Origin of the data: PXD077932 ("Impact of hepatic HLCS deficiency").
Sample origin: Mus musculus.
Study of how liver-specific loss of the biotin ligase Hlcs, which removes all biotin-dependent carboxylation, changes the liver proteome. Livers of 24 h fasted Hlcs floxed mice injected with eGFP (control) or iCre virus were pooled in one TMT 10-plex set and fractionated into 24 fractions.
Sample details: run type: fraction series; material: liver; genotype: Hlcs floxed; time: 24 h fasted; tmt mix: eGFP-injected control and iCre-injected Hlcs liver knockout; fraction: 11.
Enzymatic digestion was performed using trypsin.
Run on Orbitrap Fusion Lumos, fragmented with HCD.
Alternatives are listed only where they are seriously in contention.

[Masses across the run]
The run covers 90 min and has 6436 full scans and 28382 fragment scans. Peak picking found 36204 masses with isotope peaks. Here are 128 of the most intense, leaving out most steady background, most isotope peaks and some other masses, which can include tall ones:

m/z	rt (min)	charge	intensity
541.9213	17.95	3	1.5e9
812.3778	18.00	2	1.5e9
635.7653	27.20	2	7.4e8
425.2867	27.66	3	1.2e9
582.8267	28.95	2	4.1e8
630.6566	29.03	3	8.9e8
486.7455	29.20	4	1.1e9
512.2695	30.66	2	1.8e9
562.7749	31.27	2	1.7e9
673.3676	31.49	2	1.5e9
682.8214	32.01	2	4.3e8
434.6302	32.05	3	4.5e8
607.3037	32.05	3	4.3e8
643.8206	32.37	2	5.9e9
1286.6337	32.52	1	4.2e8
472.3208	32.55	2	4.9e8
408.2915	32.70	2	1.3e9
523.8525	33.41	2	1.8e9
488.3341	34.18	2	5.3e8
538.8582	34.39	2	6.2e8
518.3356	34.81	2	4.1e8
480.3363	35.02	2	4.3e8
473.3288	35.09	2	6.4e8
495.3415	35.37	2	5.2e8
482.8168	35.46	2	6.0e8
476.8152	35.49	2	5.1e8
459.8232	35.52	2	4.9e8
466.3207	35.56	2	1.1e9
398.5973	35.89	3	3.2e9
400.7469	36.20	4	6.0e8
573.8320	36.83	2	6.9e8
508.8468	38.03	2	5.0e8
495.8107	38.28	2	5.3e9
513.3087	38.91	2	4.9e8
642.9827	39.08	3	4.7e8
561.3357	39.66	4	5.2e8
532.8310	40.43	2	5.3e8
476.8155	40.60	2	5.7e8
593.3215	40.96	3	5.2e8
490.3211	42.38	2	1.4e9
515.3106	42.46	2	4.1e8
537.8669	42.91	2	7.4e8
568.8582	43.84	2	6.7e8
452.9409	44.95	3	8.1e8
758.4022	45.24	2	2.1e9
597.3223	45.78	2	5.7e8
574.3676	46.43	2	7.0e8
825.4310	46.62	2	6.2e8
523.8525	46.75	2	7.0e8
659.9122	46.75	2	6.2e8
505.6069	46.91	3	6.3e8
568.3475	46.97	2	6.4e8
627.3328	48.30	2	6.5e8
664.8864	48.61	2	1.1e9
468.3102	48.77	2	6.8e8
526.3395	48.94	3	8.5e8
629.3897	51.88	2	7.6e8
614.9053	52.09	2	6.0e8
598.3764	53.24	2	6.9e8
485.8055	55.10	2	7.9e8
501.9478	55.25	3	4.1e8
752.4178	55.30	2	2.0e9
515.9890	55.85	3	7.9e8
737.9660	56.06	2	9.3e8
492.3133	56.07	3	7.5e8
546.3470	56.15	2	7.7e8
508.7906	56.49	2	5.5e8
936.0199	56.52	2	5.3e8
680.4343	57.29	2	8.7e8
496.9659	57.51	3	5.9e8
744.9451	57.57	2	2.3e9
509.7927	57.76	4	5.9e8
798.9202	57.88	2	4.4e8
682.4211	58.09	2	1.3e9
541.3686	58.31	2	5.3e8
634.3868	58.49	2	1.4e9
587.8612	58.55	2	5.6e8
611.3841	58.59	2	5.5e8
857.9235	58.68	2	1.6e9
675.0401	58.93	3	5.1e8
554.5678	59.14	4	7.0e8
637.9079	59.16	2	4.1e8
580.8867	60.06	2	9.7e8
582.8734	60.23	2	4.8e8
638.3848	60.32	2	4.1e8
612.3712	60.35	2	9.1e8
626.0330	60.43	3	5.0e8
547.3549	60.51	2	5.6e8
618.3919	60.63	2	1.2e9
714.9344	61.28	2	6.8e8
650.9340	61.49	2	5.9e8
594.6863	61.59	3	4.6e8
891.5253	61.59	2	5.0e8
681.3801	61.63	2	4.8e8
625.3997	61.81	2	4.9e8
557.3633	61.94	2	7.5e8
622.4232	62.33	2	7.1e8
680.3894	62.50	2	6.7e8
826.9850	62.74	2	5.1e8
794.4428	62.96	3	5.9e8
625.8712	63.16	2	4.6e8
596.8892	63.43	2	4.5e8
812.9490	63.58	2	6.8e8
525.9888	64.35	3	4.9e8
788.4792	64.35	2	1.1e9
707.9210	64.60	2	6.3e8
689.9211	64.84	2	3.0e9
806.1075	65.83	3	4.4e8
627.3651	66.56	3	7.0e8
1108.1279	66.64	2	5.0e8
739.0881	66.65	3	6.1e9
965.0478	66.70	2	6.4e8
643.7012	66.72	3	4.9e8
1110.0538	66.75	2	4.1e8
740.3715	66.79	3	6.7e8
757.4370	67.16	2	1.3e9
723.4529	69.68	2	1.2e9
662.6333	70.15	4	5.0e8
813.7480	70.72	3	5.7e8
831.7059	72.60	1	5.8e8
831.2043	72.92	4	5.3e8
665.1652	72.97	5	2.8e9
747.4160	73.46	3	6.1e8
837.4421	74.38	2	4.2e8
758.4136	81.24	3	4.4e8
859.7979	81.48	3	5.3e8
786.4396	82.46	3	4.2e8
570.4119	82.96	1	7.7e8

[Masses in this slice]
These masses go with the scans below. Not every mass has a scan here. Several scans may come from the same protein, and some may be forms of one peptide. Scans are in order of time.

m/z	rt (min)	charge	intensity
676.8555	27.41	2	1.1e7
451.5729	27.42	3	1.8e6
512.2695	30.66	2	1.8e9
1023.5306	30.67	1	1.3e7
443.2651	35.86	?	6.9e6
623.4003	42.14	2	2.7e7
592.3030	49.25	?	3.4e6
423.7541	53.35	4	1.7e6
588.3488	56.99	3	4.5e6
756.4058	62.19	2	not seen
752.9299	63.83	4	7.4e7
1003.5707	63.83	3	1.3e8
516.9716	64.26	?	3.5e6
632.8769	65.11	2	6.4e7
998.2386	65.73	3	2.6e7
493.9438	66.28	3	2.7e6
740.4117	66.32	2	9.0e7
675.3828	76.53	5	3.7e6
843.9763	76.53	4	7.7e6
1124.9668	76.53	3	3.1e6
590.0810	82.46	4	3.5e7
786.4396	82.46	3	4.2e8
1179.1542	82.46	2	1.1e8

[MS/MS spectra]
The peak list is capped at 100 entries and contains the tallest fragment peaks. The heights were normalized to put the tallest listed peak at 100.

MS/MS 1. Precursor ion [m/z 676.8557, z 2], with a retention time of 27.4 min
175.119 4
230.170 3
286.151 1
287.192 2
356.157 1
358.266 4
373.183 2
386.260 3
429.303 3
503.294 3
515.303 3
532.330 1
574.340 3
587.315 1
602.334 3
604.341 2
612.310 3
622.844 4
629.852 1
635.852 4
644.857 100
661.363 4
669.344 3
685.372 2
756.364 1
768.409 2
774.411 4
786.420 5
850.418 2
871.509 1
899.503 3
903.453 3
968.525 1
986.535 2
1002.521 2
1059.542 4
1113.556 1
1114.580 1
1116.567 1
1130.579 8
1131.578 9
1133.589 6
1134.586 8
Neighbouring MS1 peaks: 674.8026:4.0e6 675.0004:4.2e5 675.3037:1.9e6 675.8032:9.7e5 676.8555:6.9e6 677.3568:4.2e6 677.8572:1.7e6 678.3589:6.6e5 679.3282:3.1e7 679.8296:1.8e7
Rank 1: [TMT6plex]-GVESM[Oxidation]TLSQR (0.90)
Source protein: 3-ketoacyl-CoA thiolase B, peroxisomal (Acaa1b, Q8VCH0)
Matched peaks: 175.119 is y1, 503.294 is y4, 604.341 is y5, 287.192 is b1, 386.260 is b2, 515.303 is b3, 602.334 is b4, 850.418 is b6, 286.151 is y2-NH3, 373.183 is y3-NH3, 587.315 is y5-NH3, 774.411 is y7-CH4SO, 903.453 is y8-CH4SO, 1002.521 is y9-CH4SO, 685.372 is b5-CH4SO, 786.420 is b6-CH4SO, 899.503 is b7-CH4SO, 986.535 is b8-CH4SO, 358.266 is a2, 574.340 is a4, 644.857 is precursor-CH4SO^2+, 230.170 is cleaved tag

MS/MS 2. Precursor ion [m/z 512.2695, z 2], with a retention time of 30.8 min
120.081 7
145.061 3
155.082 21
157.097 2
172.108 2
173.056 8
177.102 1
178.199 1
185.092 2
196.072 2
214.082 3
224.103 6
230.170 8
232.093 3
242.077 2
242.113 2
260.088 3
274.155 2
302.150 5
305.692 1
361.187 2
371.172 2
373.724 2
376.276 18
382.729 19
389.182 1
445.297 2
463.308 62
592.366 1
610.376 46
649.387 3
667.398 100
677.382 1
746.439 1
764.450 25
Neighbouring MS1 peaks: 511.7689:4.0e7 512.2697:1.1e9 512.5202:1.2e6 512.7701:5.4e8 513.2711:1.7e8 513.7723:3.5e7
Rank 1: DGSPGFSK[TMT6plex] (0.99)
Source protein: Glycine N-methyltransferase (Gnmt, Q9QXF8)
Matched peaks: 376.276 is y1, 463.308 is y2, 610.376 is y3, 667.398 is y4, 764.450 is y5, 382.729 is y5^2+, 173.056 is b2, 260.088 is b3, 445.297 is y2-H2O, 592.366 is y3-H2O, 649.387 is y4-H2O, 746.439 is y5-H2O, 373.724 is y5-H2O^2+, 242.077 is b3-H2O, 145.061 is a2, 232.093 is a3, 155.082 is PG internal, 157.097 is SP-CO internal, 185.092 is SP internal, 224.103 is GSP-H2O internal, 242.113 is GSP internal, 302.150 is PGF internal, 389.182 is SPGF internal, 120.081 is imm(F), 230.170 is cleaved tag

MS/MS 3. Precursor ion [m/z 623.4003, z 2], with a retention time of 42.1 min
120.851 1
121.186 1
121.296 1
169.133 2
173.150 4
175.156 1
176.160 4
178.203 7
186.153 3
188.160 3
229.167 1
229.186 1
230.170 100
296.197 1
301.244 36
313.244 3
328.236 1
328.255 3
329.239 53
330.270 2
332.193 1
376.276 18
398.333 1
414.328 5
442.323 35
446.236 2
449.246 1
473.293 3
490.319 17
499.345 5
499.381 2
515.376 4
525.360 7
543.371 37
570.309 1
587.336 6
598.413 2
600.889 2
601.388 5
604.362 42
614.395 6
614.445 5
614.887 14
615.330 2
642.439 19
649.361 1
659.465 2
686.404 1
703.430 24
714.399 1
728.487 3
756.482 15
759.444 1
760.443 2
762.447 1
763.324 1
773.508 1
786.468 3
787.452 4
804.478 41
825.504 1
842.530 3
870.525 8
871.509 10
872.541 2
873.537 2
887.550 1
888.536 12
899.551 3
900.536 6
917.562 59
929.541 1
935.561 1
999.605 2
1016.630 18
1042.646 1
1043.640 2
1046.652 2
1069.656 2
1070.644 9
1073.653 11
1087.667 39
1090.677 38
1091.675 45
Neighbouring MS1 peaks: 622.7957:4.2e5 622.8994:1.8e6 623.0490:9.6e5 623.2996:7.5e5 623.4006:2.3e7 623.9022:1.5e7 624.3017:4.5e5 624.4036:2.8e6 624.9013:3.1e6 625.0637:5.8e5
Rank 1: [TMT6plex]-VLTVNNK[TMT6plex] (0.99)
Source protein: Glycine N-methyltransferase (Gnmt, Q9QXF8)
Matched peaks: 376.276 is y1, 490.319 is y2, 604.362 is y3, 703.430 is y4, 804.478 is y5, 917.562 is y6, 329.239 is b1, 442.323 is b2, 543.371 is b3, 642.439 is b4, 756.482 is b5, 870.525 is b6, 473.293 is y2-NH3, 587.336 is y3-NH3, 686.404 is y4-NH3, 786.468 is y5-H2O, 787.452 is y5-NH3, 899.551 is y6-H2O, 900.536 is y6-NH3, 525.360 is b3-H2O, 301.244 is a1, 414.328 is a2, 515.376 is a3, 614.445 is a4, 728.487 is a5, 842.530 is a6, 614.395 is precursor-H2O^2+, 614.887 is precursor-NH3^2+, 230.170 is cleaved tag

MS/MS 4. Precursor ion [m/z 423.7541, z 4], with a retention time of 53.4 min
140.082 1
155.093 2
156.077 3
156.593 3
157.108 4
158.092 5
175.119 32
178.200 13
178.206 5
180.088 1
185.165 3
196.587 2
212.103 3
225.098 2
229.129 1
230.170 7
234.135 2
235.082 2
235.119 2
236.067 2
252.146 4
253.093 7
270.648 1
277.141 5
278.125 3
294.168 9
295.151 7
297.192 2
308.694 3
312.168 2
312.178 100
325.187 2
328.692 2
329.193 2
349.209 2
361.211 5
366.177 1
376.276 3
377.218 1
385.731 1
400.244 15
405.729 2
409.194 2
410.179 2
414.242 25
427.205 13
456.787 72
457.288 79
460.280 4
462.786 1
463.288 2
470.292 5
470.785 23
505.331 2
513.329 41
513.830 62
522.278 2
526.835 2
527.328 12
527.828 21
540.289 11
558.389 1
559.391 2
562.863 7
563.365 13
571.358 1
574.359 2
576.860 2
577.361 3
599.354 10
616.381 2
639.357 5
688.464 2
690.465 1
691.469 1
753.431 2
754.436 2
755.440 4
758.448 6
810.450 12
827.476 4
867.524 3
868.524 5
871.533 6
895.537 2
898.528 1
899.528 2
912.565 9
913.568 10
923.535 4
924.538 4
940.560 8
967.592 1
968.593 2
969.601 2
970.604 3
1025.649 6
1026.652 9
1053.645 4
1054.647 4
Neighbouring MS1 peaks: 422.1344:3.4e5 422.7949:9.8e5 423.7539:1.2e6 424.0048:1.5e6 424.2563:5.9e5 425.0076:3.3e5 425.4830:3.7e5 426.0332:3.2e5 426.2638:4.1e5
Rank 1: [TMT6plex]-MVRPGGLLVIDHR (0.99)
Source protein: Glycine N-methyltransferase (Gnmt, Q9QXF8)
Matched peaks: 175.119 is y1, 312.178 is y2, 156.593 is y2^2+, 427.205 is y3, 540.289 is y4, 270.648 is y4^2+, 639.357 is y5, 361.211 is b1, 460.280 is b2, 616.381 is b3, 308.694 is b3^2+, 385.731 is b5^2+, 827.476 is b6, 414.242 is b6^2+, 940.560 is b7, 470.785 is b7^2+, 1053.645 is b8, 527.328 is b8^2+, 576.860 is b9^2+, 157.108 is y1-H2O, 158.092 is y1-NH3, 294.168 is y2-H2O, 295.151 is y2-NH3, 409.194 is y3-H2O, 410.179 is y3-NH3, 522.278 is y4-H2O, 599.354 is b3-NH3, 753.431 is b5-NH3, 377.218 is b5-NH3^2+, 810.450 is b6-NH3, 405.729 is b6-NH3^2+, 923.535 is b7-NH3, 912.565 is a7, 1025.649 is a8, 212.103 is PGG internal, 325.187 is PGGL internal, 366.177 is IDH internal, 230.170 is cleaved tag, 913.568 is a7 M+1, 924.538 is b7-NH3 M+1, 1054.647 is b8 M+1

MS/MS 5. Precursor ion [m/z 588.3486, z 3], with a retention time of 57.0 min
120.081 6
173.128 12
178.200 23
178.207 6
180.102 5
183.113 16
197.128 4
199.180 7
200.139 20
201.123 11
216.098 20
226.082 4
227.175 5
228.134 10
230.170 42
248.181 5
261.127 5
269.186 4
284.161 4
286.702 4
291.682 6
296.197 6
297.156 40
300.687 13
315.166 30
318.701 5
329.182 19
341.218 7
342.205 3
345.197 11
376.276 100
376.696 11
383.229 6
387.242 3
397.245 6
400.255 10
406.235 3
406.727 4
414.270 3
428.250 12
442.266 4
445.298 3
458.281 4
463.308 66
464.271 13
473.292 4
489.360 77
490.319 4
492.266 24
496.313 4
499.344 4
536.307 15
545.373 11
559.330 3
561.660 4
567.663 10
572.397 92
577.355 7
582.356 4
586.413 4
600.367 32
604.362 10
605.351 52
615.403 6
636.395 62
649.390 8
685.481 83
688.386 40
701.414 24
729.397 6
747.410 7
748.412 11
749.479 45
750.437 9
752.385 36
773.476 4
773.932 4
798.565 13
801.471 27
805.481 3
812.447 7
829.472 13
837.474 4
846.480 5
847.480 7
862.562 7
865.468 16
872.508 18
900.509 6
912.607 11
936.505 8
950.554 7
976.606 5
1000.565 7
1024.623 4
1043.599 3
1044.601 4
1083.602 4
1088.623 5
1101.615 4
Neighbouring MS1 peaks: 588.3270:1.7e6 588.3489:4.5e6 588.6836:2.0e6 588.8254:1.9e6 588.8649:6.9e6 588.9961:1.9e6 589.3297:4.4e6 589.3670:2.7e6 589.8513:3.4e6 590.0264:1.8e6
Against scan 3, the neutral mass is about 517.24 Da heavier. Recurring here: scan 3's y1, y2 and y3. Moved by the same mass: scan 3's b1 to 846.480 (b6 here).
Rank 1: [TMT6plex]-DITTSVLTVNNK[TMT6plex] (0.90)
Source protein: Glycine N-methyltransferase (Gnmt, Q9QXF8)
Matched peaks: 376.276 is y1, 490.319 is y2, 604.362 is y3, 345.197 is b1, 458.281 is b2, 559.330 is b3, 747.410 is b5, 846.480 is b6, 473.292 is y2-NH3, 701.414 is y11-NH3^2+, 729.397 is b5-H2O, 230.170 is cleaved tag

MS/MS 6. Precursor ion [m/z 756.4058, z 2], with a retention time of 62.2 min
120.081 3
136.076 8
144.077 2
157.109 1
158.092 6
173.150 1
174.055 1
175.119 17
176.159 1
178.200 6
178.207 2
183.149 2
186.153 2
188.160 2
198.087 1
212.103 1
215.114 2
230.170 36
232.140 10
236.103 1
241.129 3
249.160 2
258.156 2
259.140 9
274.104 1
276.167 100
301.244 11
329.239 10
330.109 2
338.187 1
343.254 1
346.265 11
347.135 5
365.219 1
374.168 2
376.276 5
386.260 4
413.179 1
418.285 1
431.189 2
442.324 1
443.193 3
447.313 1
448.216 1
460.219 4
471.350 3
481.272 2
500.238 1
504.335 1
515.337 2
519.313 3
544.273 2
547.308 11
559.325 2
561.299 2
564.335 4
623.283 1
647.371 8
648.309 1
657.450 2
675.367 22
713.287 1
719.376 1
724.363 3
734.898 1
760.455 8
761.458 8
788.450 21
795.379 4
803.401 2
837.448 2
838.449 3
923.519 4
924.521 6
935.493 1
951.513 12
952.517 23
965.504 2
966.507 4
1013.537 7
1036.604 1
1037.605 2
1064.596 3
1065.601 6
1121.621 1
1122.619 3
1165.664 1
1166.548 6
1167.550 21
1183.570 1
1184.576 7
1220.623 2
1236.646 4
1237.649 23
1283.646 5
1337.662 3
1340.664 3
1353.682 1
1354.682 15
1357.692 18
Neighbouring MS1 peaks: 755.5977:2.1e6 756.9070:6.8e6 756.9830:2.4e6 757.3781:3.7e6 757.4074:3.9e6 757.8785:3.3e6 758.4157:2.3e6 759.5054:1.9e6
Rank 1: [TMT6plex]-VW[Dioxidation]QLYIGDTR (0.90)
Source protein: Glycine N-methyltransferase (Gnmt, Q9QXF8)
Matched peaks: 175.119 is y1, 276.167 is y2, 448.216 is y4, 561.299 is y5, 724.363 is y6, 837.448 is y7, 965.504 is y8, 1183.570 is y9, 329.239 is b1, 547.308 is b2, 675.367 is b3, 788.450 is b4, 951.513 is b5, 1064.596 is b6, 1121.621 is b7, 1236.646 is b8, 157.109 is y1-H2O, 158.092 is y1-NH3, 258.156 is y2-H2O, 259.140 is y2-NH3, 374.168 is y3-NH3, 431.189 is y4-NH3, 544.273 is y5-NH3, 1166.548 is y9-NH3, 301.244 is a1, 519.313 is a2, 647.371 is a3, 760.455 is a4, 923.519 is a5, 1036.604 is a6, 274.104 is GDT internal, 347.135 is W[Dioxidation]Q internal, 460.219 is W[Dioxidation]QL internal, 623.283 is W[Dioxidation]QLY internal, 136.076 is imm(Y), 230.170 is cleaved tag

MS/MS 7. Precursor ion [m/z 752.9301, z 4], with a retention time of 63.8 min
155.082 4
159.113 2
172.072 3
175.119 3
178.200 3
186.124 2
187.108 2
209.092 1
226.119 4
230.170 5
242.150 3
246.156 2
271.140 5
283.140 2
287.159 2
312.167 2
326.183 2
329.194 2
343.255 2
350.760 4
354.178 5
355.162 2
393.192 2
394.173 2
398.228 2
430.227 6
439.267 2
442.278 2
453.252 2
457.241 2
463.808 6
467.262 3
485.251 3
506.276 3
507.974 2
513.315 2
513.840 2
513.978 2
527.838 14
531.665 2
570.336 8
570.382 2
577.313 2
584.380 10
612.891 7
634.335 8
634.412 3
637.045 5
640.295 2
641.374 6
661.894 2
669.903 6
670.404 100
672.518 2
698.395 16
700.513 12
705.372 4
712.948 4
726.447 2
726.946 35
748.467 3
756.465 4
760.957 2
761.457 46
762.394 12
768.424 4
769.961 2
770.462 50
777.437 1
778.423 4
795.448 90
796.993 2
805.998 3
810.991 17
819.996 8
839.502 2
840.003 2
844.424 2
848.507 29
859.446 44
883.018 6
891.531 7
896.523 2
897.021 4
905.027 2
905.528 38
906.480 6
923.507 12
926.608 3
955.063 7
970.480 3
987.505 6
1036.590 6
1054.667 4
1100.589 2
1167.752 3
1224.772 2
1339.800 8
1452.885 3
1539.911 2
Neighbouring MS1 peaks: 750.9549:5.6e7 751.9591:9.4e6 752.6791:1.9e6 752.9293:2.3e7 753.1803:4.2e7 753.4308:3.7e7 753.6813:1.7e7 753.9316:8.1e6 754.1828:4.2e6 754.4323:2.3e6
Rank 1: [TMT6plex]-LK[TMT6plex]PEQLGDISVGNVLQPGAGAIM[Oxidation]AR (0.99)
Source protein: 3-ketoacyl-CoA thiolase B, peroxisomal (Acaa1b, Q8VCH0)
Matched peaks: 175.119 is y1, 246.156 is y2, 393.192 is y3, 506.276 is y4, 577.313 is y5, 634.335 is y6, 705.372 is y7, 762.394 is y8, 859.446 is y9, 430.227 is y9^2+, 987.505 is y10, 1100.589 is y11, 343.255 is b1, 700.513 is b2, 350.760 is b2^2+, 926.608 is b4, 463.808 is b4^2+, 1054.667 is b5, 527.838 is b5^2+, 1167.752 is b6, 584.380 is b6^2+, 1224.772 is b7, 612.891 is b7^2+, 1339.800 is b8, 670.404 is b8^2+, 1452.885 is b9, 726.946 is b9^2+, 1539.911 is b10, 770.462 is b10^2+, 819.996 is b11^2+, 848.507 is b12^2+, 905.528 is b13^2+, 955.063 is b14^2+, 329.194 is y3-CH4SO, 442.278 is y4-CH4SO, 513.315 is y5-CH4SO, 570.336 is y6-CH4SO, 641.374 is y7-CH4SO, 698.395 is y8-CH4SO, 795.448 is y9-CH4SO, 398.228 is y9-CH4SO^2+, 923.507 is y10-CH4SO, 970.480 is y10-NH3, 1036.590 is y11-CH4SO, 661.894 is b8-NH3^2+, 761.457 is b10-H2O^2+, 810.991 is b11-H2O^2+, 839.502 is b12-H2O^2+, 896.523 is b13-H2O^2+, 897.021 is b13-NH3^2+, 672.518 is a2, 155.082 is PG internal, 159.113 is SV-CO internal, 172.072 is GN internal, 187.108 is SV internal, 226.119 is QP internal, 242.150 is QL internal, 271.140 is VGN internal, 283.140 is QPG internal, 354.178 is QPGA internal, 355.162 is PEQ internal, 467.262 is PGAGAI internal, 640.295 is PEQLGD internal, 230.170 is cleaved tag, 840.003 is b12-H2O^2+ M+1

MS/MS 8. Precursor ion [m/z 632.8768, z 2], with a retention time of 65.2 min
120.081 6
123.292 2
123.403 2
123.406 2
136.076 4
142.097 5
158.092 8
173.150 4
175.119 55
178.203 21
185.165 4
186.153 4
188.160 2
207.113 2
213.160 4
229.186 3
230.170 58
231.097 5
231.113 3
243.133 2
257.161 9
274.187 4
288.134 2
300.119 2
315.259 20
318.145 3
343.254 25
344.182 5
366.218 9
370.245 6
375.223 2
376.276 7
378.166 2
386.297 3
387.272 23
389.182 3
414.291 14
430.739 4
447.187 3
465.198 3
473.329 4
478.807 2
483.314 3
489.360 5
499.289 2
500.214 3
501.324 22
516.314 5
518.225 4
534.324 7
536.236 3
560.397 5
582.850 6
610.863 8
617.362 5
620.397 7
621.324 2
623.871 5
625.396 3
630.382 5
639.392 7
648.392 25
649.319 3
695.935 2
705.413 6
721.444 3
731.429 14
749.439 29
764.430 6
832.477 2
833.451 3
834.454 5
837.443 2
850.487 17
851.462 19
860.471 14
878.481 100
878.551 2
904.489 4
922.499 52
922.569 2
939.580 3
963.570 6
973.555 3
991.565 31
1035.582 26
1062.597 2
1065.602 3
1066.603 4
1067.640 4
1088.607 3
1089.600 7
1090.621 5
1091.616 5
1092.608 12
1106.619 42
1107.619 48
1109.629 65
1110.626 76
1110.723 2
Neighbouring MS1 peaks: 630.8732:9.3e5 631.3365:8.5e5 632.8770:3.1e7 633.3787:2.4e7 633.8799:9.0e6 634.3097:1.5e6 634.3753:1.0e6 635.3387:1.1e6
Rank 1: [TMT6plex]-LASFTELVR (0.99)
Source protein: Glycine N-methyltransferase (Gnmt, Q9QXF8)
Matched peaks: 175.119 is y1, 274.187 is y2, 387.272 is y3, 516.314 is y4, 617.362 is y5, 764.430 is y6, 851.462 is y7, 922.499 is y8, 343.254 is b1, 414.291 is b2, 501.324 is b3, 648.392 is b4, 749.439 is b5, 878.481 is b6, 991.565 is b7, 158.092 is y1-NH3, 257.161 is y2-NH3, 370.245 is y3-NH3, 499.289 is y4-NH3, 833.451 is y7-H2O, 904.489 is y8-H2O, 483.314 is b3-H2O, 630.382 is b4-H2O, 731.429 is b5-H2O, 860.471 is b6-H2O, 973.555 is b7-H2O, 315.259 is a1, 386.297 is a2, 473.329 is a3, 620.397 is a4, 721.444 is a5, 850.487 is a6, 963.570 is a7, 623.871 is precursor-H2O^2+, 185.165 is LV-CO internal, 213.160 is LV internal, 231.097 is TE internal, 243.133 is EL internal, 344.182 is TEL internal, 378.166 is FTE internal, 465.198 is SFTE internal, 120.081 is imm(F), 230.170 is cleaved tag

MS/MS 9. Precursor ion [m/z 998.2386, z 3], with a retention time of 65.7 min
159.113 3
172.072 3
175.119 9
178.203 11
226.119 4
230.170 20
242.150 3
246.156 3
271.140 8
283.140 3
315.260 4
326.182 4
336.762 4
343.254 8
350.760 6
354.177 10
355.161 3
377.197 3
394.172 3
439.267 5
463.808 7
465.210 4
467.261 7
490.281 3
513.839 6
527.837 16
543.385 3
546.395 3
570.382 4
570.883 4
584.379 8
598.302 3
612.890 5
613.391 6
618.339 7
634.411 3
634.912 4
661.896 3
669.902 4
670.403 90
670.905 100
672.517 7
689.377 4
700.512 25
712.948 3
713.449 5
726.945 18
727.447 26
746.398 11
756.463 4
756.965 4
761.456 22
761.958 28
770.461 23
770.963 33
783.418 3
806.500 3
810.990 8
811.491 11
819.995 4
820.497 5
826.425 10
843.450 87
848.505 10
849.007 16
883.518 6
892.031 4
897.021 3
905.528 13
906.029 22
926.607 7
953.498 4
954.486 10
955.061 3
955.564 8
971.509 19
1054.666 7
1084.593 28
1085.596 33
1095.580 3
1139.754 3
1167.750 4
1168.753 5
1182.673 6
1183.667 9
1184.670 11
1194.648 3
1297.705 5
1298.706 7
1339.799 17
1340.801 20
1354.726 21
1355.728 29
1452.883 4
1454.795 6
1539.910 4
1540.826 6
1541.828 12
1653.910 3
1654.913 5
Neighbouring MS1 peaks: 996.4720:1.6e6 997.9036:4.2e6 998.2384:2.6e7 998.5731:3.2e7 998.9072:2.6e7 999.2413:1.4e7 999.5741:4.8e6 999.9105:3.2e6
Against scan 7, the neutral mass is about 16.00 Da lighter. Recurring here: that scan's b10, b10^2+, b11^2+, b12^2+, b13^2+, b14^2+, y1 and y2. Shifted by that mass: scan 7's y3 to 377.197, y4 to 490.281, y6 to 618.339, y7 to 689.377, y8 to 746.398.
Rank 1: [TMT6plex]-LK[TMT6plex]PEQLGDISVGNVLQPGAGAIMAR (0.99)
Source protein: 3-ketoacyl-CoA thiolase B, peroxisomal (Acaa1b, Q8VCH0)
Matched peaks: 175.119 is y1, 246.156 is y2, 377.197 is y3, 490.281 is y4, 618.339 is y6, 689.377 is y7, 746.398 is y8, 843.450 is y9, 971.509 is y10, 1084.593 is y11, 1183.667 is y12, 1297.705 is y13, 1354.726 is y14, 1540.826 is y16, 1653.910 is y17, 343.254 is b1, 700.512 is b2, 350.760 is b2^2+, 926.607 is b4, 463.808 is b4^2+, 1054.666 is b5, 527.837 is b5^2+, 1167.750 is b6, 584.379 is b6^2+, 612.890 is b7^2+, 1339.799 is b8, 670.403 is b8^2+, 1452.883 is b9, 726.945 is b9^2+, 1539.910 is b10, 770.461 is b10^2+, 819.995 is b11^2+, 848.505 is b12^2+, 905.528 is b13^2+, 955.061 is b14^2+, 826.425 is y9-NH3, 954.486 is y10-NH3, 661.896 is b8-NH3^2+, 761.456 is b10-H2O^2+, 810.990 is b11-H2O^2+, 897.021 is b13-NH3^2+, 315.260 is a1, 672.517 is a2, 1139.754 is a6, 172.072 is GN internal, 226.119 is QP internal, 242.150 is QL internal, 271.140 is VGN internal, 283.140 is QPG internal, 354.177 is QPGA internal, 355.161 is PEQ internal, 467.261 is PGAGAI internal, 230.170 is cleaved tag, 613.391 is b7^2+ M+1, 670.905 is b8^2+ M+1, 727.447 is b9^2+ M+1, 761.958 is b10-H2O^2+ M+1, 770.963 is b10^2+ M+1, 811.491 is b11-H2O^2+ M+1, 820.497 is b11^2+ M+1, 849.007 is b12^2+ M+1, 906.029 is b13^2+ M+1, 1085.596 is y11 M+1, 1168.753 is b6 M+1, 1184.670 is y12 M+1, 1298.706 is y13 M+1, 1340.801 is b8 M+1, 1355.728 is y14 M+1, 1654.913 is y17 M+1

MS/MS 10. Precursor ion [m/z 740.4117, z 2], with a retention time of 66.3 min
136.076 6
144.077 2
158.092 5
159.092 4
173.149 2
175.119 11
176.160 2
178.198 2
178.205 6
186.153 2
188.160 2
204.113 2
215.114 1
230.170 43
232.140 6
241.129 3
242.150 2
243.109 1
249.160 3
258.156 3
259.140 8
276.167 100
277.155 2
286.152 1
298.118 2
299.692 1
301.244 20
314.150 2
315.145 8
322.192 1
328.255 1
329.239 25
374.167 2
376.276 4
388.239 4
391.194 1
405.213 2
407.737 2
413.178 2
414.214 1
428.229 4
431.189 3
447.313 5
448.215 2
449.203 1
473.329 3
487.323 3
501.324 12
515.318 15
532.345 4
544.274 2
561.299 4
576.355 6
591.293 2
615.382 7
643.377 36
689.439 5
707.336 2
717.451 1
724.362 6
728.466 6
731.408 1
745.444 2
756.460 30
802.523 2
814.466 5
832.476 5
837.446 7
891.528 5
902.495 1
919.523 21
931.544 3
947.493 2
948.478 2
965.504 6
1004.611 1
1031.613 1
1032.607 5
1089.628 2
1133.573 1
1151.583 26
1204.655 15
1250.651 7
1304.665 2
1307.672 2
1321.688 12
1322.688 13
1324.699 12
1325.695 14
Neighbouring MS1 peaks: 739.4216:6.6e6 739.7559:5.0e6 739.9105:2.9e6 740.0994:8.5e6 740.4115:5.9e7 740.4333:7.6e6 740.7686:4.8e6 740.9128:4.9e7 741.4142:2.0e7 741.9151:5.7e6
Against scan 6, this peptide measures about 31.99 Da lighter. Recurring here: scan 6's b1, y1, y2, y4, y5, y6, y7 and y8. Shifted by that mass: scan 6's b2 to 515.318, b3 to 643.377, b4 to 756.460, b5 to 919.523, b6 to 1032.607.
Rank 1: [TMT6plex]-VWQLYIGDTR (0.99)
Source protein: Glycine N-methyltransferase (Gnmt, Q9QXF8)
Matched peaks: 175.119 is y1, 276.167 is y2, 391.194 is y3, 448.215 is y4, 561.299 is y5, 724.362 is y6, 837.446 is y7, 965.504 is y8, 1151.583 is y9, 329.239 is b1, 515.318 is b2, 643.377 is b3, 756.460 is b4, 919.523 is b5, 1032.607 is b6, 1089.628 is b7, 1204.655 is b8, 158.092 is y1-NH3, 258.156 is y2-H2O, 259.140 is y2-NH3, 374.167 is y3-NH3, 431.189 is y4-NH3, 544.274 is y5-NH3, 707.336 is y6-NH3, 947.493 is y8-H2O, 948.478 is y8-NH3, 1133.573 is y9-H2O, 902.495 is b5-NH3, 301.244 is a1, 487.323 is a2, 615.382 is a3, 728.466 is a4, 891.528 is a5, 1004.611 is a6, 731.408 is precursor-H2O^2+, 242.150 is QL internal, 249.160 is LY-CO internal, 277.155 is LY internal, 315.145 is WQ internal, 405.213 is QLY internal, 428.229 is WQL internal, 449.203 is YIGD internal, 591.293 is WQLY internal, 136.076 is imm(Y), 159.092 is imm(W), 230.170 is cleaved tag

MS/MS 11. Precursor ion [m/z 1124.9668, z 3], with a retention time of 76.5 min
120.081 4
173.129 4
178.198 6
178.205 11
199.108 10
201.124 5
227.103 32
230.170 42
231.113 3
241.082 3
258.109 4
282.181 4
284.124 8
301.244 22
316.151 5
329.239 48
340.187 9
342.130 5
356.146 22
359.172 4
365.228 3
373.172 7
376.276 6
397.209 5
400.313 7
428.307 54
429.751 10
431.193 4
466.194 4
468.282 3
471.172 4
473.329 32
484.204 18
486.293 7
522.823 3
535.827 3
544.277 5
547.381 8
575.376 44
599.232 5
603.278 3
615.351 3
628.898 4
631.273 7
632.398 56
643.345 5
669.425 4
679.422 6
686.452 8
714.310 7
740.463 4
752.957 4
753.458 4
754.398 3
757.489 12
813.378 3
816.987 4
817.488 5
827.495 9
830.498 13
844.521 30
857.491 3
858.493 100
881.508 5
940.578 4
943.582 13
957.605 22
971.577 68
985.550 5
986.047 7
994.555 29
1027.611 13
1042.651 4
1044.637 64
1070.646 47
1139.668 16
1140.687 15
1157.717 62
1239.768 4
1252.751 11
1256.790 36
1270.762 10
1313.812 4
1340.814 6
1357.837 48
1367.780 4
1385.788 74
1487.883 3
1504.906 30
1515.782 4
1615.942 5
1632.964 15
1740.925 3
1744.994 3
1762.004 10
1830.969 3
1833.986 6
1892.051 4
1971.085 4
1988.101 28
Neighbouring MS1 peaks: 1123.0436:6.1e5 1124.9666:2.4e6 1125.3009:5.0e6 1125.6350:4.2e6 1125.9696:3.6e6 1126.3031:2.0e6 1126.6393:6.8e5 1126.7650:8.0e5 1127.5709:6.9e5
Rank 1: [TMT6plex]-VVFGPELVSLDPEEQFTVLSLSAGRPK[TMT6plex] (0.99)
Source protein: Major vault protein (Mvp, Q9EQK5)
Matched peaks: 376.276 is y1, 473.329 is y2, 686.452 is y4, 757.489 is y5, 844.521 is y6, 957.605 is y7, 1044.637 is y8, 522.823 is y8^2+, 1157.717 is y9, 1256.790 is y10, 628.898 is y10^2+, 1357.837 is y11, 679.422 is y11^2+, 1504.906 is y12, 752.957 is y12^2+, 1632.964 is y13, 816.987 is y13^2+, 1762.004 is y14, 881.508 is y14^2+, 1988.101 is y16, 994.555 is y16^2+, 329.239 is b1, 428.307 is b2, 575.376 is b3, 632.398 is b4, 858.493 is b6, 971.577 is b7, 1070.646 is b8, 1270.762 is b10, 1385.788 is b11, 1740.925 is b14, 669.425 is y4-NH3, 740.463 is y5-NH3, 827.495 is y6-NH3, 940.578 is y7-NH3, 1027.611 is y8-NH3, 1140.687 is y9-NH3, 1239.768 is y10-NH3, 1340.814 is y11-NH3, 1487.883 is y12-NH3, 1615.942 is y13-NH3, 1744.994 is y14-NH3, 1971.085 is y16-NH3, 985.550 is y16-H2O^2+, 986.047 is y16-NH3^2+, 1139.668 is b9-H2O, 1252.751 is b10-H2O, 1367.780 is b11-H2O, 301.244 is a1, 400.313 is a2, 547.381 is a3, 830.498 is a6, 943.582 is a7, 1042.651 is a8, 173.129 is SL-CO internal, 199.108 is PE-CO internal, 201.124 is SL internal, 227.103 is PE internal, 258.109 is EQ internal, 284.124 is GPE internal, 316.151 is SLD internal, 340.187 is PEL internal, 342.130 is DPE internal, 356.146 is PEE internal, 397.209 is GPEL internal, 431.193 is FGPE internal, 471.172 is DPEE internal, 484.204 is PEEQ internal, 631.273 is PEEQF internal, 120.081 is imm(F), 230.170 is cleaved tag, 753.458 is y12^2+ M+1, 817.488 is y13^2+ M+1

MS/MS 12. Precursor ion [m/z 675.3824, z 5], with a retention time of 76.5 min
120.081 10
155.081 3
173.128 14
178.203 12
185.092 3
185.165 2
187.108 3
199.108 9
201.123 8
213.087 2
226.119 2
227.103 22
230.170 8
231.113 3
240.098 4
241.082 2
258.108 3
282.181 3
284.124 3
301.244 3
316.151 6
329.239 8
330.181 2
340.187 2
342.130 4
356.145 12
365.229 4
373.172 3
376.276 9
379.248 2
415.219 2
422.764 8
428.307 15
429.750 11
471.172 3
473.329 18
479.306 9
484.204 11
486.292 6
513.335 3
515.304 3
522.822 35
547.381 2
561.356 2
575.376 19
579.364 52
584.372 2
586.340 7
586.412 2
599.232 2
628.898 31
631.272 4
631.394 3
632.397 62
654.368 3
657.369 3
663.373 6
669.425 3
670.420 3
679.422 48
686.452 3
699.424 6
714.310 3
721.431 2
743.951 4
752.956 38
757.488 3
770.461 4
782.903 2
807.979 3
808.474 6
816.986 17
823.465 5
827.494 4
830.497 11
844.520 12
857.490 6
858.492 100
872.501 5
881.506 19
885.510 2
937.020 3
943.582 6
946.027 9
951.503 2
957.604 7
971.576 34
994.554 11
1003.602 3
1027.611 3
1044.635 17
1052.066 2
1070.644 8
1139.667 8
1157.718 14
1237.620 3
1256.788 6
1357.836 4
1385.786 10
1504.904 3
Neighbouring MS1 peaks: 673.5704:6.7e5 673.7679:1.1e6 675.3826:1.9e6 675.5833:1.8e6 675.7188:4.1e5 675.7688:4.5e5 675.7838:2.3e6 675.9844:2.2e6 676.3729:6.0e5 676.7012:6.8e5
The same neutral mass as scan 11, at another charge and at about the same time. The peaks in common include scan 11's y10^2+, y11, y11^2+, y12, y12^2+, y13^2+, y14^2+ and y16^2+.
Rank 1: [TMT6plex]-VVFGPELVSLDPEEQFTVLSLSAGRPK[TMT6plex] (0.99)
Source protein: Major vault protein (Mvp, Q9EQK5)
Matched peaks: 376.276 is y1, 473.329 is y2, 686.452 is y4, 757.488 is y5, 379.248 is y5^2+, 844.520 is y6, 422.764 is y6^2+, 282.181 is y6^3+, 957.604 is y7, 479.306 is y7^2+, 1044.635 is y8, 522.822 is y8^2+, 1157.718 is y9, 579.364 is y9^2+, 1256.788 is y10, 628.898 is y10^2+, 1357.836 is y11, 679.422 is y11^2+, 1504.904 is y12, 752.956 is y12^2+, 816.986 is y13^2+, 881.506 is y14^2+, 946.027 is y15^2+, 994.554 is y16^2+, 663.373 is y16^3+, 1052.066 is y17^2+, 329.239 is b1, 428.307 is b2, 575.376 is b3, 632.397 is b4, 858.492 is b6, 971.576 is b7, 1070.644 is b8, 1385.786 is b11, 669.425 is y4-NH3, 827.494 is y6-NH3, 1027.611 is y8-NH3, 670.420 is y11-H2O^2+, 743.951 is y12-H2O^2+, 807.979 is y13-H2O^2+, 808.474 is y13-NH3^2+, 872.501 is y14-H2O^2+, 937.020 is y15-H2O^2+, 1139.667 is b9-H2O, 301.244 is a1, 547.381 is a3, 830.497 is a6, 943.582 is a7, 155.081 is GP internal, 173.128 is SL-CO internal, 185.092 is DP-CO internal, 187.108 is VS internal, 199.108 is PE-CO internal, 201.123 is SL internal, 213.087 is DP internal, 227.103 is PE internal, 240.098 is EQ-H2O internal, 258.108 is EQ internal, 284.124 is GPE internal, 316.151 is SLD internal, 340.187 is PEL internal, 342.130 is DPE internal, 356.145 is PEE internal, 415.219 is VSLD internal, 471.172 is DPEE internal, 484.204 is PEEQ internal, 631.272 is PEEQF internal, 120.081 is imm(F), 230.170 is cleaved tag

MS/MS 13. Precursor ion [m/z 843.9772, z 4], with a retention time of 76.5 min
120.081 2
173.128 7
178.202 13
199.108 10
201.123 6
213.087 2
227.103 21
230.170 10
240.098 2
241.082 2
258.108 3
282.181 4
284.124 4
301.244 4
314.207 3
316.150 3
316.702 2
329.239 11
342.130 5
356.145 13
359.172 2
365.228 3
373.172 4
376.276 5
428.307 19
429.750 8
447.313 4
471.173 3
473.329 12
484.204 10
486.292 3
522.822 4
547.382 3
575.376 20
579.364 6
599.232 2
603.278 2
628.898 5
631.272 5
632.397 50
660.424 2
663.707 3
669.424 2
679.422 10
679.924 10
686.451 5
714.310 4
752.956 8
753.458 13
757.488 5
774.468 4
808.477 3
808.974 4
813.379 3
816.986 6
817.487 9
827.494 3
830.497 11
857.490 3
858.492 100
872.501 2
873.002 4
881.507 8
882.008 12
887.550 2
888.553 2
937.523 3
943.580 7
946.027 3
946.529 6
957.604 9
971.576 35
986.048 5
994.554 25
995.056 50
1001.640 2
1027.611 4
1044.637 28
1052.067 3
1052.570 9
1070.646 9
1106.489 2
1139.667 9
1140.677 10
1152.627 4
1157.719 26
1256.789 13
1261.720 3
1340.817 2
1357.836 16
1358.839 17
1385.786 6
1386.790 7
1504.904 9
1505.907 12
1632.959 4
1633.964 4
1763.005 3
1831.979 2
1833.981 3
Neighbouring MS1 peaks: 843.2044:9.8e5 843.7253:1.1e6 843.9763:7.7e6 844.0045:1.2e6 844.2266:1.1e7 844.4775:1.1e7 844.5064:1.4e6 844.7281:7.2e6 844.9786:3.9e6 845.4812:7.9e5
The same neutral mass as scan 11, in a different charge state and at about the same time. Recurring here: that scan's y11, y11^2+, y12, y12^2+, y13, y13^2+, y14^2+ and y16^2+.
Rank 1: [TMT6plex]-VVFGPELVSLDPEEQFTVLSLSAGRPK[TMT6plex] (0.99)
Source protein: Major vault protein (Mvp, Q9EQK5)
Matched peaks: 376.276 is y1, 473.329 is y2, 686.451 is y4, 757.488 is y5, 282.181 is y6^3+, 957.604 is y7, 1044.637 is y8, 522.822 is y8^2+, 1157.719 is y9, 579.364 is y9^2+, 1256.789 is y10, 628.898 is y10^2+, 1357.836 is y11, 679.422 is y11^2+, 1504.904 is y12, 752.956 is y12^2+, 1632.959 is y13, 816.986 is y13^2+, 881.507 is y14^2+, 946.027 is y15^2+, 994.554 is y16^2+, 1052.067 is y17^2+, 329.239 is b1, 428.307 is b2, 575.376 is b3, 632.397 is b4, 858.492 is b6, 971.576 is b7, 1070.646 is b8, 1385.786 is b11, 669.424 is y4-NH3, 827.494 is y6-NH3, 1027.611 is y8-NH3, 1340.817 is y11-NH3, 808.477 is y13-NH3^2+, 872.501 is y14-H2O^2+, 873.002 is y14-NH3^2+, 937.523 is y15-NH3^2+, 986.048 is y16-NH3^2+, 1139.667 is b9-H2O, 301.244 is a1, 547.382 is a3, 830.497 is a6, 943.580 is a7, 173.128 is SL-CO internal, 199.108 is PE-CO internal, 201.123 is SL internal, 213.087 is DP internal, 227.103 is PE internal, 240.098 is EQ-H2O internal, 258.108 is EQ internal, 284.124 is GPE internal, 314.207 is TVL internal, 316.150 is SLD internal, 342.130 is DPE internal, 356.145 is PEE internal, 471.173 is DPEE internal, 484.204 is PEEQ internal, 631.272 is PEEQF internal, 120.081 is imm(F), 230.170 is cleaved tag, 679.924 is y11^2+ M+1, 753.458 is y12^2+ M+1, 808.974 is y13-NH3^2+ M+1, 817.487 is y13^2+ M+1, 882.008 is y14^2+ M+1, 946.529 is y15^2+ M+1, 995.056 is y16^2+ M+1, 1140.677 is b9-H2O M+1, 1358.839 is y11 M+1, 1386.790 is b11 M+1, 1505.907 is y12 M+1, 1633.964 is y13 M+1

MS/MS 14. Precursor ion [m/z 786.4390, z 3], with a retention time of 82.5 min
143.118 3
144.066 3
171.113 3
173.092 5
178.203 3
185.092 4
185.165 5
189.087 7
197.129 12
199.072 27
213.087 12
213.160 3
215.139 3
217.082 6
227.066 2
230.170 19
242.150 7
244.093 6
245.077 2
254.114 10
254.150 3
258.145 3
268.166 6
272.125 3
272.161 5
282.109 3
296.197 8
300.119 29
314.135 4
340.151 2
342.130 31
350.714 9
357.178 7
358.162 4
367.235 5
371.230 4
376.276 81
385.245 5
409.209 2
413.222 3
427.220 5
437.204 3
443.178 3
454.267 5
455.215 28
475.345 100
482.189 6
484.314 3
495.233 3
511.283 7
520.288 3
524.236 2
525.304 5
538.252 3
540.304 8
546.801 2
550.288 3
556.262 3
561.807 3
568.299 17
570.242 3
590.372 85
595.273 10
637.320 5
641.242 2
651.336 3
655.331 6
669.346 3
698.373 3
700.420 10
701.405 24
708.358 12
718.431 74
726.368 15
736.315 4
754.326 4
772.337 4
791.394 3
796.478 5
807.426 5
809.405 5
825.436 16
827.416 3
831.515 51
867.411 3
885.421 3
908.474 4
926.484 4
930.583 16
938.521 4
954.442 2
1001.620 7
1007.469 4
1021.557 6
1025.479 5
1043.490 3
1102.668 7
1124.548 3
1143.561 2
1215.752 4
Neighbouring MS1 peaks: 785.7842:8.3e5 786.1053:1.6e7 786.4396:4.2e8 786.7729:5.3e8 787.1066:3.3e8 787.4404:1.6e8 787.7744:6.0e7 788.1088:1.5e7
Rank 1: DTTPDELLSAVLTAVLQDVK[TMT6plex] (0.99)
Source protein: 3-ketoacyl-CoA thiolase B, peroxisomal (Acaa1b, Q8VCH0)
Matched peaks: 376.276 is y1, 475.345 is y2, 590.372 is y3, 718.431 is y4, 831.515 is y5, 930.583 is y6, 1001.620 is y7, 1102.668 is y8, 1215.752 is y9, 217.082 is b2, 772.337 is b7, 885.421 is b8, 1043.490 is b10, 700.420 is y4-H2O, 701.405 is y4-NH3, 350.714 is y4-H2O^2+, 199.072 is b2-H2O, 300.119 is b3-H2O, 641.242 is b6-H2O, 754.326 is b7-H2O, 867.411 is b8-H2O, 954.442 is b9-H2O, 1025.479 is b10-H2O, 1124.548 is b11-H2O, 189.087 is a2, 143.118 is AV-CO internal, 171.113 is AV internal, 173.092 is TA internal, 185.092 is PD-CO internal, 185.165 is VL-CO internal, 197.129 is LT-H2O internal, 213.087 is PD internal, 213.160 is VL internal, 215.139 is LT internal, 227.066 is DE-H2O internal, 242.150 is LQ internal, 244.093 is QD internal, 245.077 is DE internal, 254.150 is LSA-H2O internal, 258.145 is SAV internal, 272.161 is LSA internal, 314.135 is TPD internal, 340.151 is DEL-H2O internal, 342.130 is PDE internal, 357.178 is LQD internal, 358.162 is DEL internal, 371.230 is LSAV internal, 385.245 is LLSA internal, 443.178 is TPDE internal, 455.215 is PDEL internal, 568.299 is PDELL internal, 655.331 is PDELLS internal, 230.170 is cleaved tag

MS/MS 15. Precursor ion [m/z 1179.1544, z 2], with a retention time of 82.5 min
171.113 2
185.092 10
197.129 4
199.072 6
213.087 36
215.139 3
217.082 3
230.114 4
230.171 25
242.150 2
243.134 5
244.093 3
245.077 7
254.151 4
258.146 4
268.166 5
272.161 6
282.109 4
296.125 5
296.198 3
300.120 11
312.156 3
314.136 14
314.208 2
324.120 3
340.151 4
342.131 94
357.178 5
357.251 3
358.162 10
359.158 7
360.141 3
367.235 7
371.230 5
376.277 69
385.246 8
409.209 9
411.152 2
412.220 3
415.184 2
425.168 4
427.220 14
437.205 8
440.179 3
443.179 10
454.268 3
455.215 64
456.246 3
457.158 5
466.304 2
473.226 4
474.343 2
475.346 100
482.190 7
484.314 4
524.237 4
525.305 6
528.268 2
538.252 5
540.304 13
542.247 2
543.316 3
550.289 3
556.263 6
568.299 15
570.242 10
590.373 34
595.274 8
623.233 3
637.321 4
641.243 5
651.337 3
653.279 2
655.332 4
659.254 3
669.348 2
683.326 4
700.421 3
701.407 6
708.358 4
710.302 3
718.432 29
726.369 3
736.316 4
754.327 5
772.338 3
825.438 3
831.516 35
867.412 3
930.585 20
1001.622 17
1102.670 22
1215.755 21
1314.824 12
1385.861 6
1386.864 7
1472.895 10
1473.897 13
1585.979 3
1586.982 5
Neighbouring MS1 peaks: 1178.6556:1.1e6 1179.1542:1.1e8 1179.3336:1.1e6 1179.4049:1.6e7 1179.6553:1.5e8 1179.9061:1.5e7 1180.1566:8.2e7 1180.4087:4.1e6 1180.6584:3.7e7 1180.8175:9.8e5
Same neutral mass as scan 14, at another charge and at about the same time. Shared peaks include scan 14's y2, y3, y4, y5, y6, y7, y8 and y9.
Rank 1: DTTPDELLSAVLTAVLQDVK[TMT6plex] (0.99)
Source protein: 3-ketoacyl-CoA thiolase B, peroxisomal (Acaa1b, Q8VCH0)
Matched peaks: 376.277 is y1, 475.346 is y2, 590.373 is y3, 718.432 is y4, 831.516 is y5, 930.585 is y6, 1001.622 is y7, 1102.670 is y8, 1215.755 is y9, 1314.824 is y10, 1385.861 is y11, 1472.895 is y12, 1585.979 is y13, 217.082 is b2, 415.184 is b4, 659.254 is b6, 772.338 is b7, 700.421 is y4-H2O, 701.407 is y4-NH3, 199.072 is b2-H2O, 300.120 is b3-H2O, 641.243 is b6-H2O, 754.327 is b7-H2O, 867.412 is b8-H2O, 171.113 is AV internal, 185.092 is PD-CO internal, 197.129 is LT-H2O internal, 213.087 is PD internal, 215.139 is LT internal, 242.150 is LQ internal, 243.134 is EL internal, 244.093 is QD internal, 245.077 is DE internal, 254.151 is LSA-H2O internal, 258.146 is SAV internal, 272.161 is LSA internal, 296.125 is TPD-H2O internal, 296.198 is LLS-H2O internal, 314.136 is TPD internal, 314.208 is LLS internal, 324.120 is PDE-H2O internal, 340.151 is DEL-H2O internal, 342.131 is PDE internal, 357.178 is LQD internal, 358.162 is DEL internal, 371.230 is LSAV internal, 385.246 is LLSA internal, 443.179 is TPDE internal, 455.215 is PDEL internal, 456.246 is VLQD internal, 568.299 is PDELL internal, 655.332 is PDELLS internal, 230.171 is cleaved tag, 1386.864 is y11 M+1, 1473.897 is y12 M+1, 1586.982 is y13 M+1

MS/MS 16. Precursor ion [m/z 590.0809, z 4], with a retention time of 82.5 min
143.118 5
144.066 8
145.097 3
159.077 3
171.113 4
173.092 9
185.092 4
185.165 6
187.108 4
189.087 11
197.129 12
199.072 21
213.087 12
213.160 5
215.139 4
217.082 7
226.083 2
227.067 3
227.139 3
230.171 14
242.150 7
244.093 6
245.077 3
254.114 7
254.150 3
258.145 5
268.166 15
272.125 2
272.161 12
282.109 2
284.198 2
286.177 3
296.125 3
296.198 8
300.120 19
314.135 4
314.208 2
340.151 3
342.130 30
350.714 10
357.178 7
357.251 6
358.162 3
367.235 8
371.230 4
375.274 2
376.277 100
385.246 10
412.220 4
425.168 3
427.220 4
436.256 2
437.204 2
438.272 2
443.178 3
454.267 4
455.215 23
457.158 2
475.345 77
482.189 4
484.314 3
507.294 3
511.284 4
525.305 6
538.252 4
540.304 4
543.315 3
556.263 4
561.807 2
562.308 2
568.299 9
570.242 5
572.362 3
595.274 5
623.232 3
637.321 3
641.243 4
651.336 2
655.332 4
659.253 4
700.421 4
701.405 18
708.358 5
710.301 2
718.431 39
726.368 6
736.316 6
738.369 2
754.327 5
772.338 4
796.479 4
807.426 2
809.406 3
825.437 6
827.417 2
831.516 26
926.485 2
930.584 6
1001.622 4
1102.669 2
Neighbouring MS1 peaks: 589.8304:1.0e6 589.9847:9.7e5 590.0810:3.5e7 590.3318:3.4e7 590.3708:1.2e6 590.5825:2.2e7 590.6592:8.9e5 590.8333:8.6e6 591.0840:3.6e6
Same neutral mass as scan 15, at another charge and at about the same time. The peaks in common include scan 15's b7, y1, y2, y4, y5, y6, y7 and y8.
Rank 1: DTTPDELLSAVLTAVLQDVK[TMT6plex] (0.99)
Source protein: 3-ketoacyl-CoA thiolase B, peroxisomal (Acaa1b, Q8VCH0)
Matched peaks: 376.277 is y1, 475.345 is y2, 718.431 is y4, 831.516 is y5, 930.584 is y6, 1001.622 is y7, 1102.669 is y8, 217.082 is b2, 659.253 is b6, 772.338 is b7, 572.362 is y3-H2O, 700.421 is y4-H2O, 701.405 is y4-NH3, 350.714 is y4-H2O^2+, 199.072 is b2-H2O, 300.120 is b3-H2O, 641.243 is b6-H2O, 754.327 is b7-H2O, 189.087 is a2, 143.118 is AV-CO internal, 145.097 is TA-CO internal, 159.077 is SA internal, 171.113 is AV internal, 173.092 is TA internal, 185.092 is PD-CO internal, 185.165 is VL-CO internal, 197.129 is LT-H2O internal, 213.087 is PD internal, 213.160 is VL internal, 215.139 is LT internal, 227.067 is DE-H2O internal, 242.150 is LQ internal, 244.093 is QD internal, 245.077 is DE internal, 254.150 is LSA-H2O internal, 258.145 is SAV internal, 268.166 is LTA-H2O internal, 272.161 is LSA internal, 284.198 is AVL internal, 286.177 is LTA internal, 296.125 is TPD-H2O internal, 296.198 is LLS-H2O internal, 314.135 is TPD internal, 314.208 is LLS internal, 340.151 is DEL-H2O internal, 342.130 is PDE internal, 357.178 is LQD internal, 358.162 is DEL internal, 371.230 is LSAV internal, 385.246 is LLSA internal, 443.178 is TPDE internal, 455.215 is PDEL internal, 568.299 is PDELL internal, 655.332 is PDELLS internal, 230.171 is cleaved tag

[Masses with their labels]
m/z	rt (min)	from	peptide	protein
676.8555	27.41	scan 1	[TMT6plex]-GVESM[Oxidation]TLSQR	Acaa1b
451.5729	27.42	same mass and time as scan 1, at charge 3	[TMT6plex]-GVESM[Oxidation]TLSQR	Acaa1b
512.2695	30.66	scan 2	DGSPGFSK[TMT6plex]	Gnmt
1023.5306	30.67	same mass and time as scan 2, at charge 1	DGSPGFSK[TMT6plex]	Gnmt
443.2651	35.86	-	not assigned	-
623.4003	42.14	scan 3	[TMT6plex]-VLTVNNK[TMT6plex]	Gnmt
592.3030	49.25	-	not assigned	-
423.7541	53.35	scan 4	[TMT6plex]-MVRPGGLLVIDHR	Gnmt
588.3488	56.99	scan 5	[TMT6plex]-DITTSVLTVNNK[TMT6plex]	Gnmt
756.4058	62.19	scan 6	[TMT6plex]-VW[Dioxidation]QLYIGDTR	Gnmt
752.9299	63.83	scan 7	[TMT6plex]-LK[TMT6plex]PEQLGDISVGNVLQPGAGAIM[Oxidation]AR	Acaa1b
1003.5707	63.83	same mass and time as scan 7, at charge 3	[TMT6plex]-LK[TMT6plex]PEQLGDISVGNVLQPGAGAIM[Oxidation]AR	Acaa1b
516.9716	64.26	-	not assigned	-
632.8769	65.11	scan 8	[TMT6plex]-LASFTELVR	Gnmt
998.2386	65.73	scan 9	[TMT6plex]-LK[TMT6plex]PEQLGDISVGNVLQPGAGAIMAR	Acaa1b
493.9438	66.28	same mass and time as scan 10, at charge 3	[TMT6plex]-VWQLYIGDTR	Gnmt
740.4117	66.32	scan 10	[TMT6plex]-VWQLYIGDTR	Gnmt
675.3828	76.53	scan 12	[TMT6plex]-VVFGPELVSLDPEEQFTVLSLSAGRPK[TMT6plex]	Mvp
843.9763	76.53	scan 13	[TMT6plex]-VVFGPELVSLDPEEQFTVLSLSAGRPK[TMT6plex]	Mvp
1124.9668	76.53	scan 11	[TMT6plex]-VVFGPELVSLDPEEQFTVLSLSAGRPK[TMT6plex]	Mvp
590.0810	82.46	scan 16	DTTPDELLSAVLTAVLQDVK[TMT6plex]	Acaa1b
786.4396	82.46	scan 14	DTTPDELLSAVLTAVLQDVK[TMT6plex]	Acaa1b
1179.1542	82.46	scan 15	DTTPDELLSAVLTAVLQDVK[TMT6plex]	Acaa1b

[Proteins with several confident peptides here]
- Scans 1, 7, 9, 14, 15 and 16: 3 peptides of 3-ketoacyl-CoA thiolase B, peroxisomal (Acaa1b, Q8VCH0). These scans cover residues 58-102 and 149-158 of its 424 residues.
- Scans 2, 3, 4, 5, 6, 8 and 10: 6 peptides of Glycine N-methyltransferase (Gnmt, Q9QXF8). These scans cover residues 30-39, 164-176, 202-213, 231-238 and 248-256 of its 293 residues.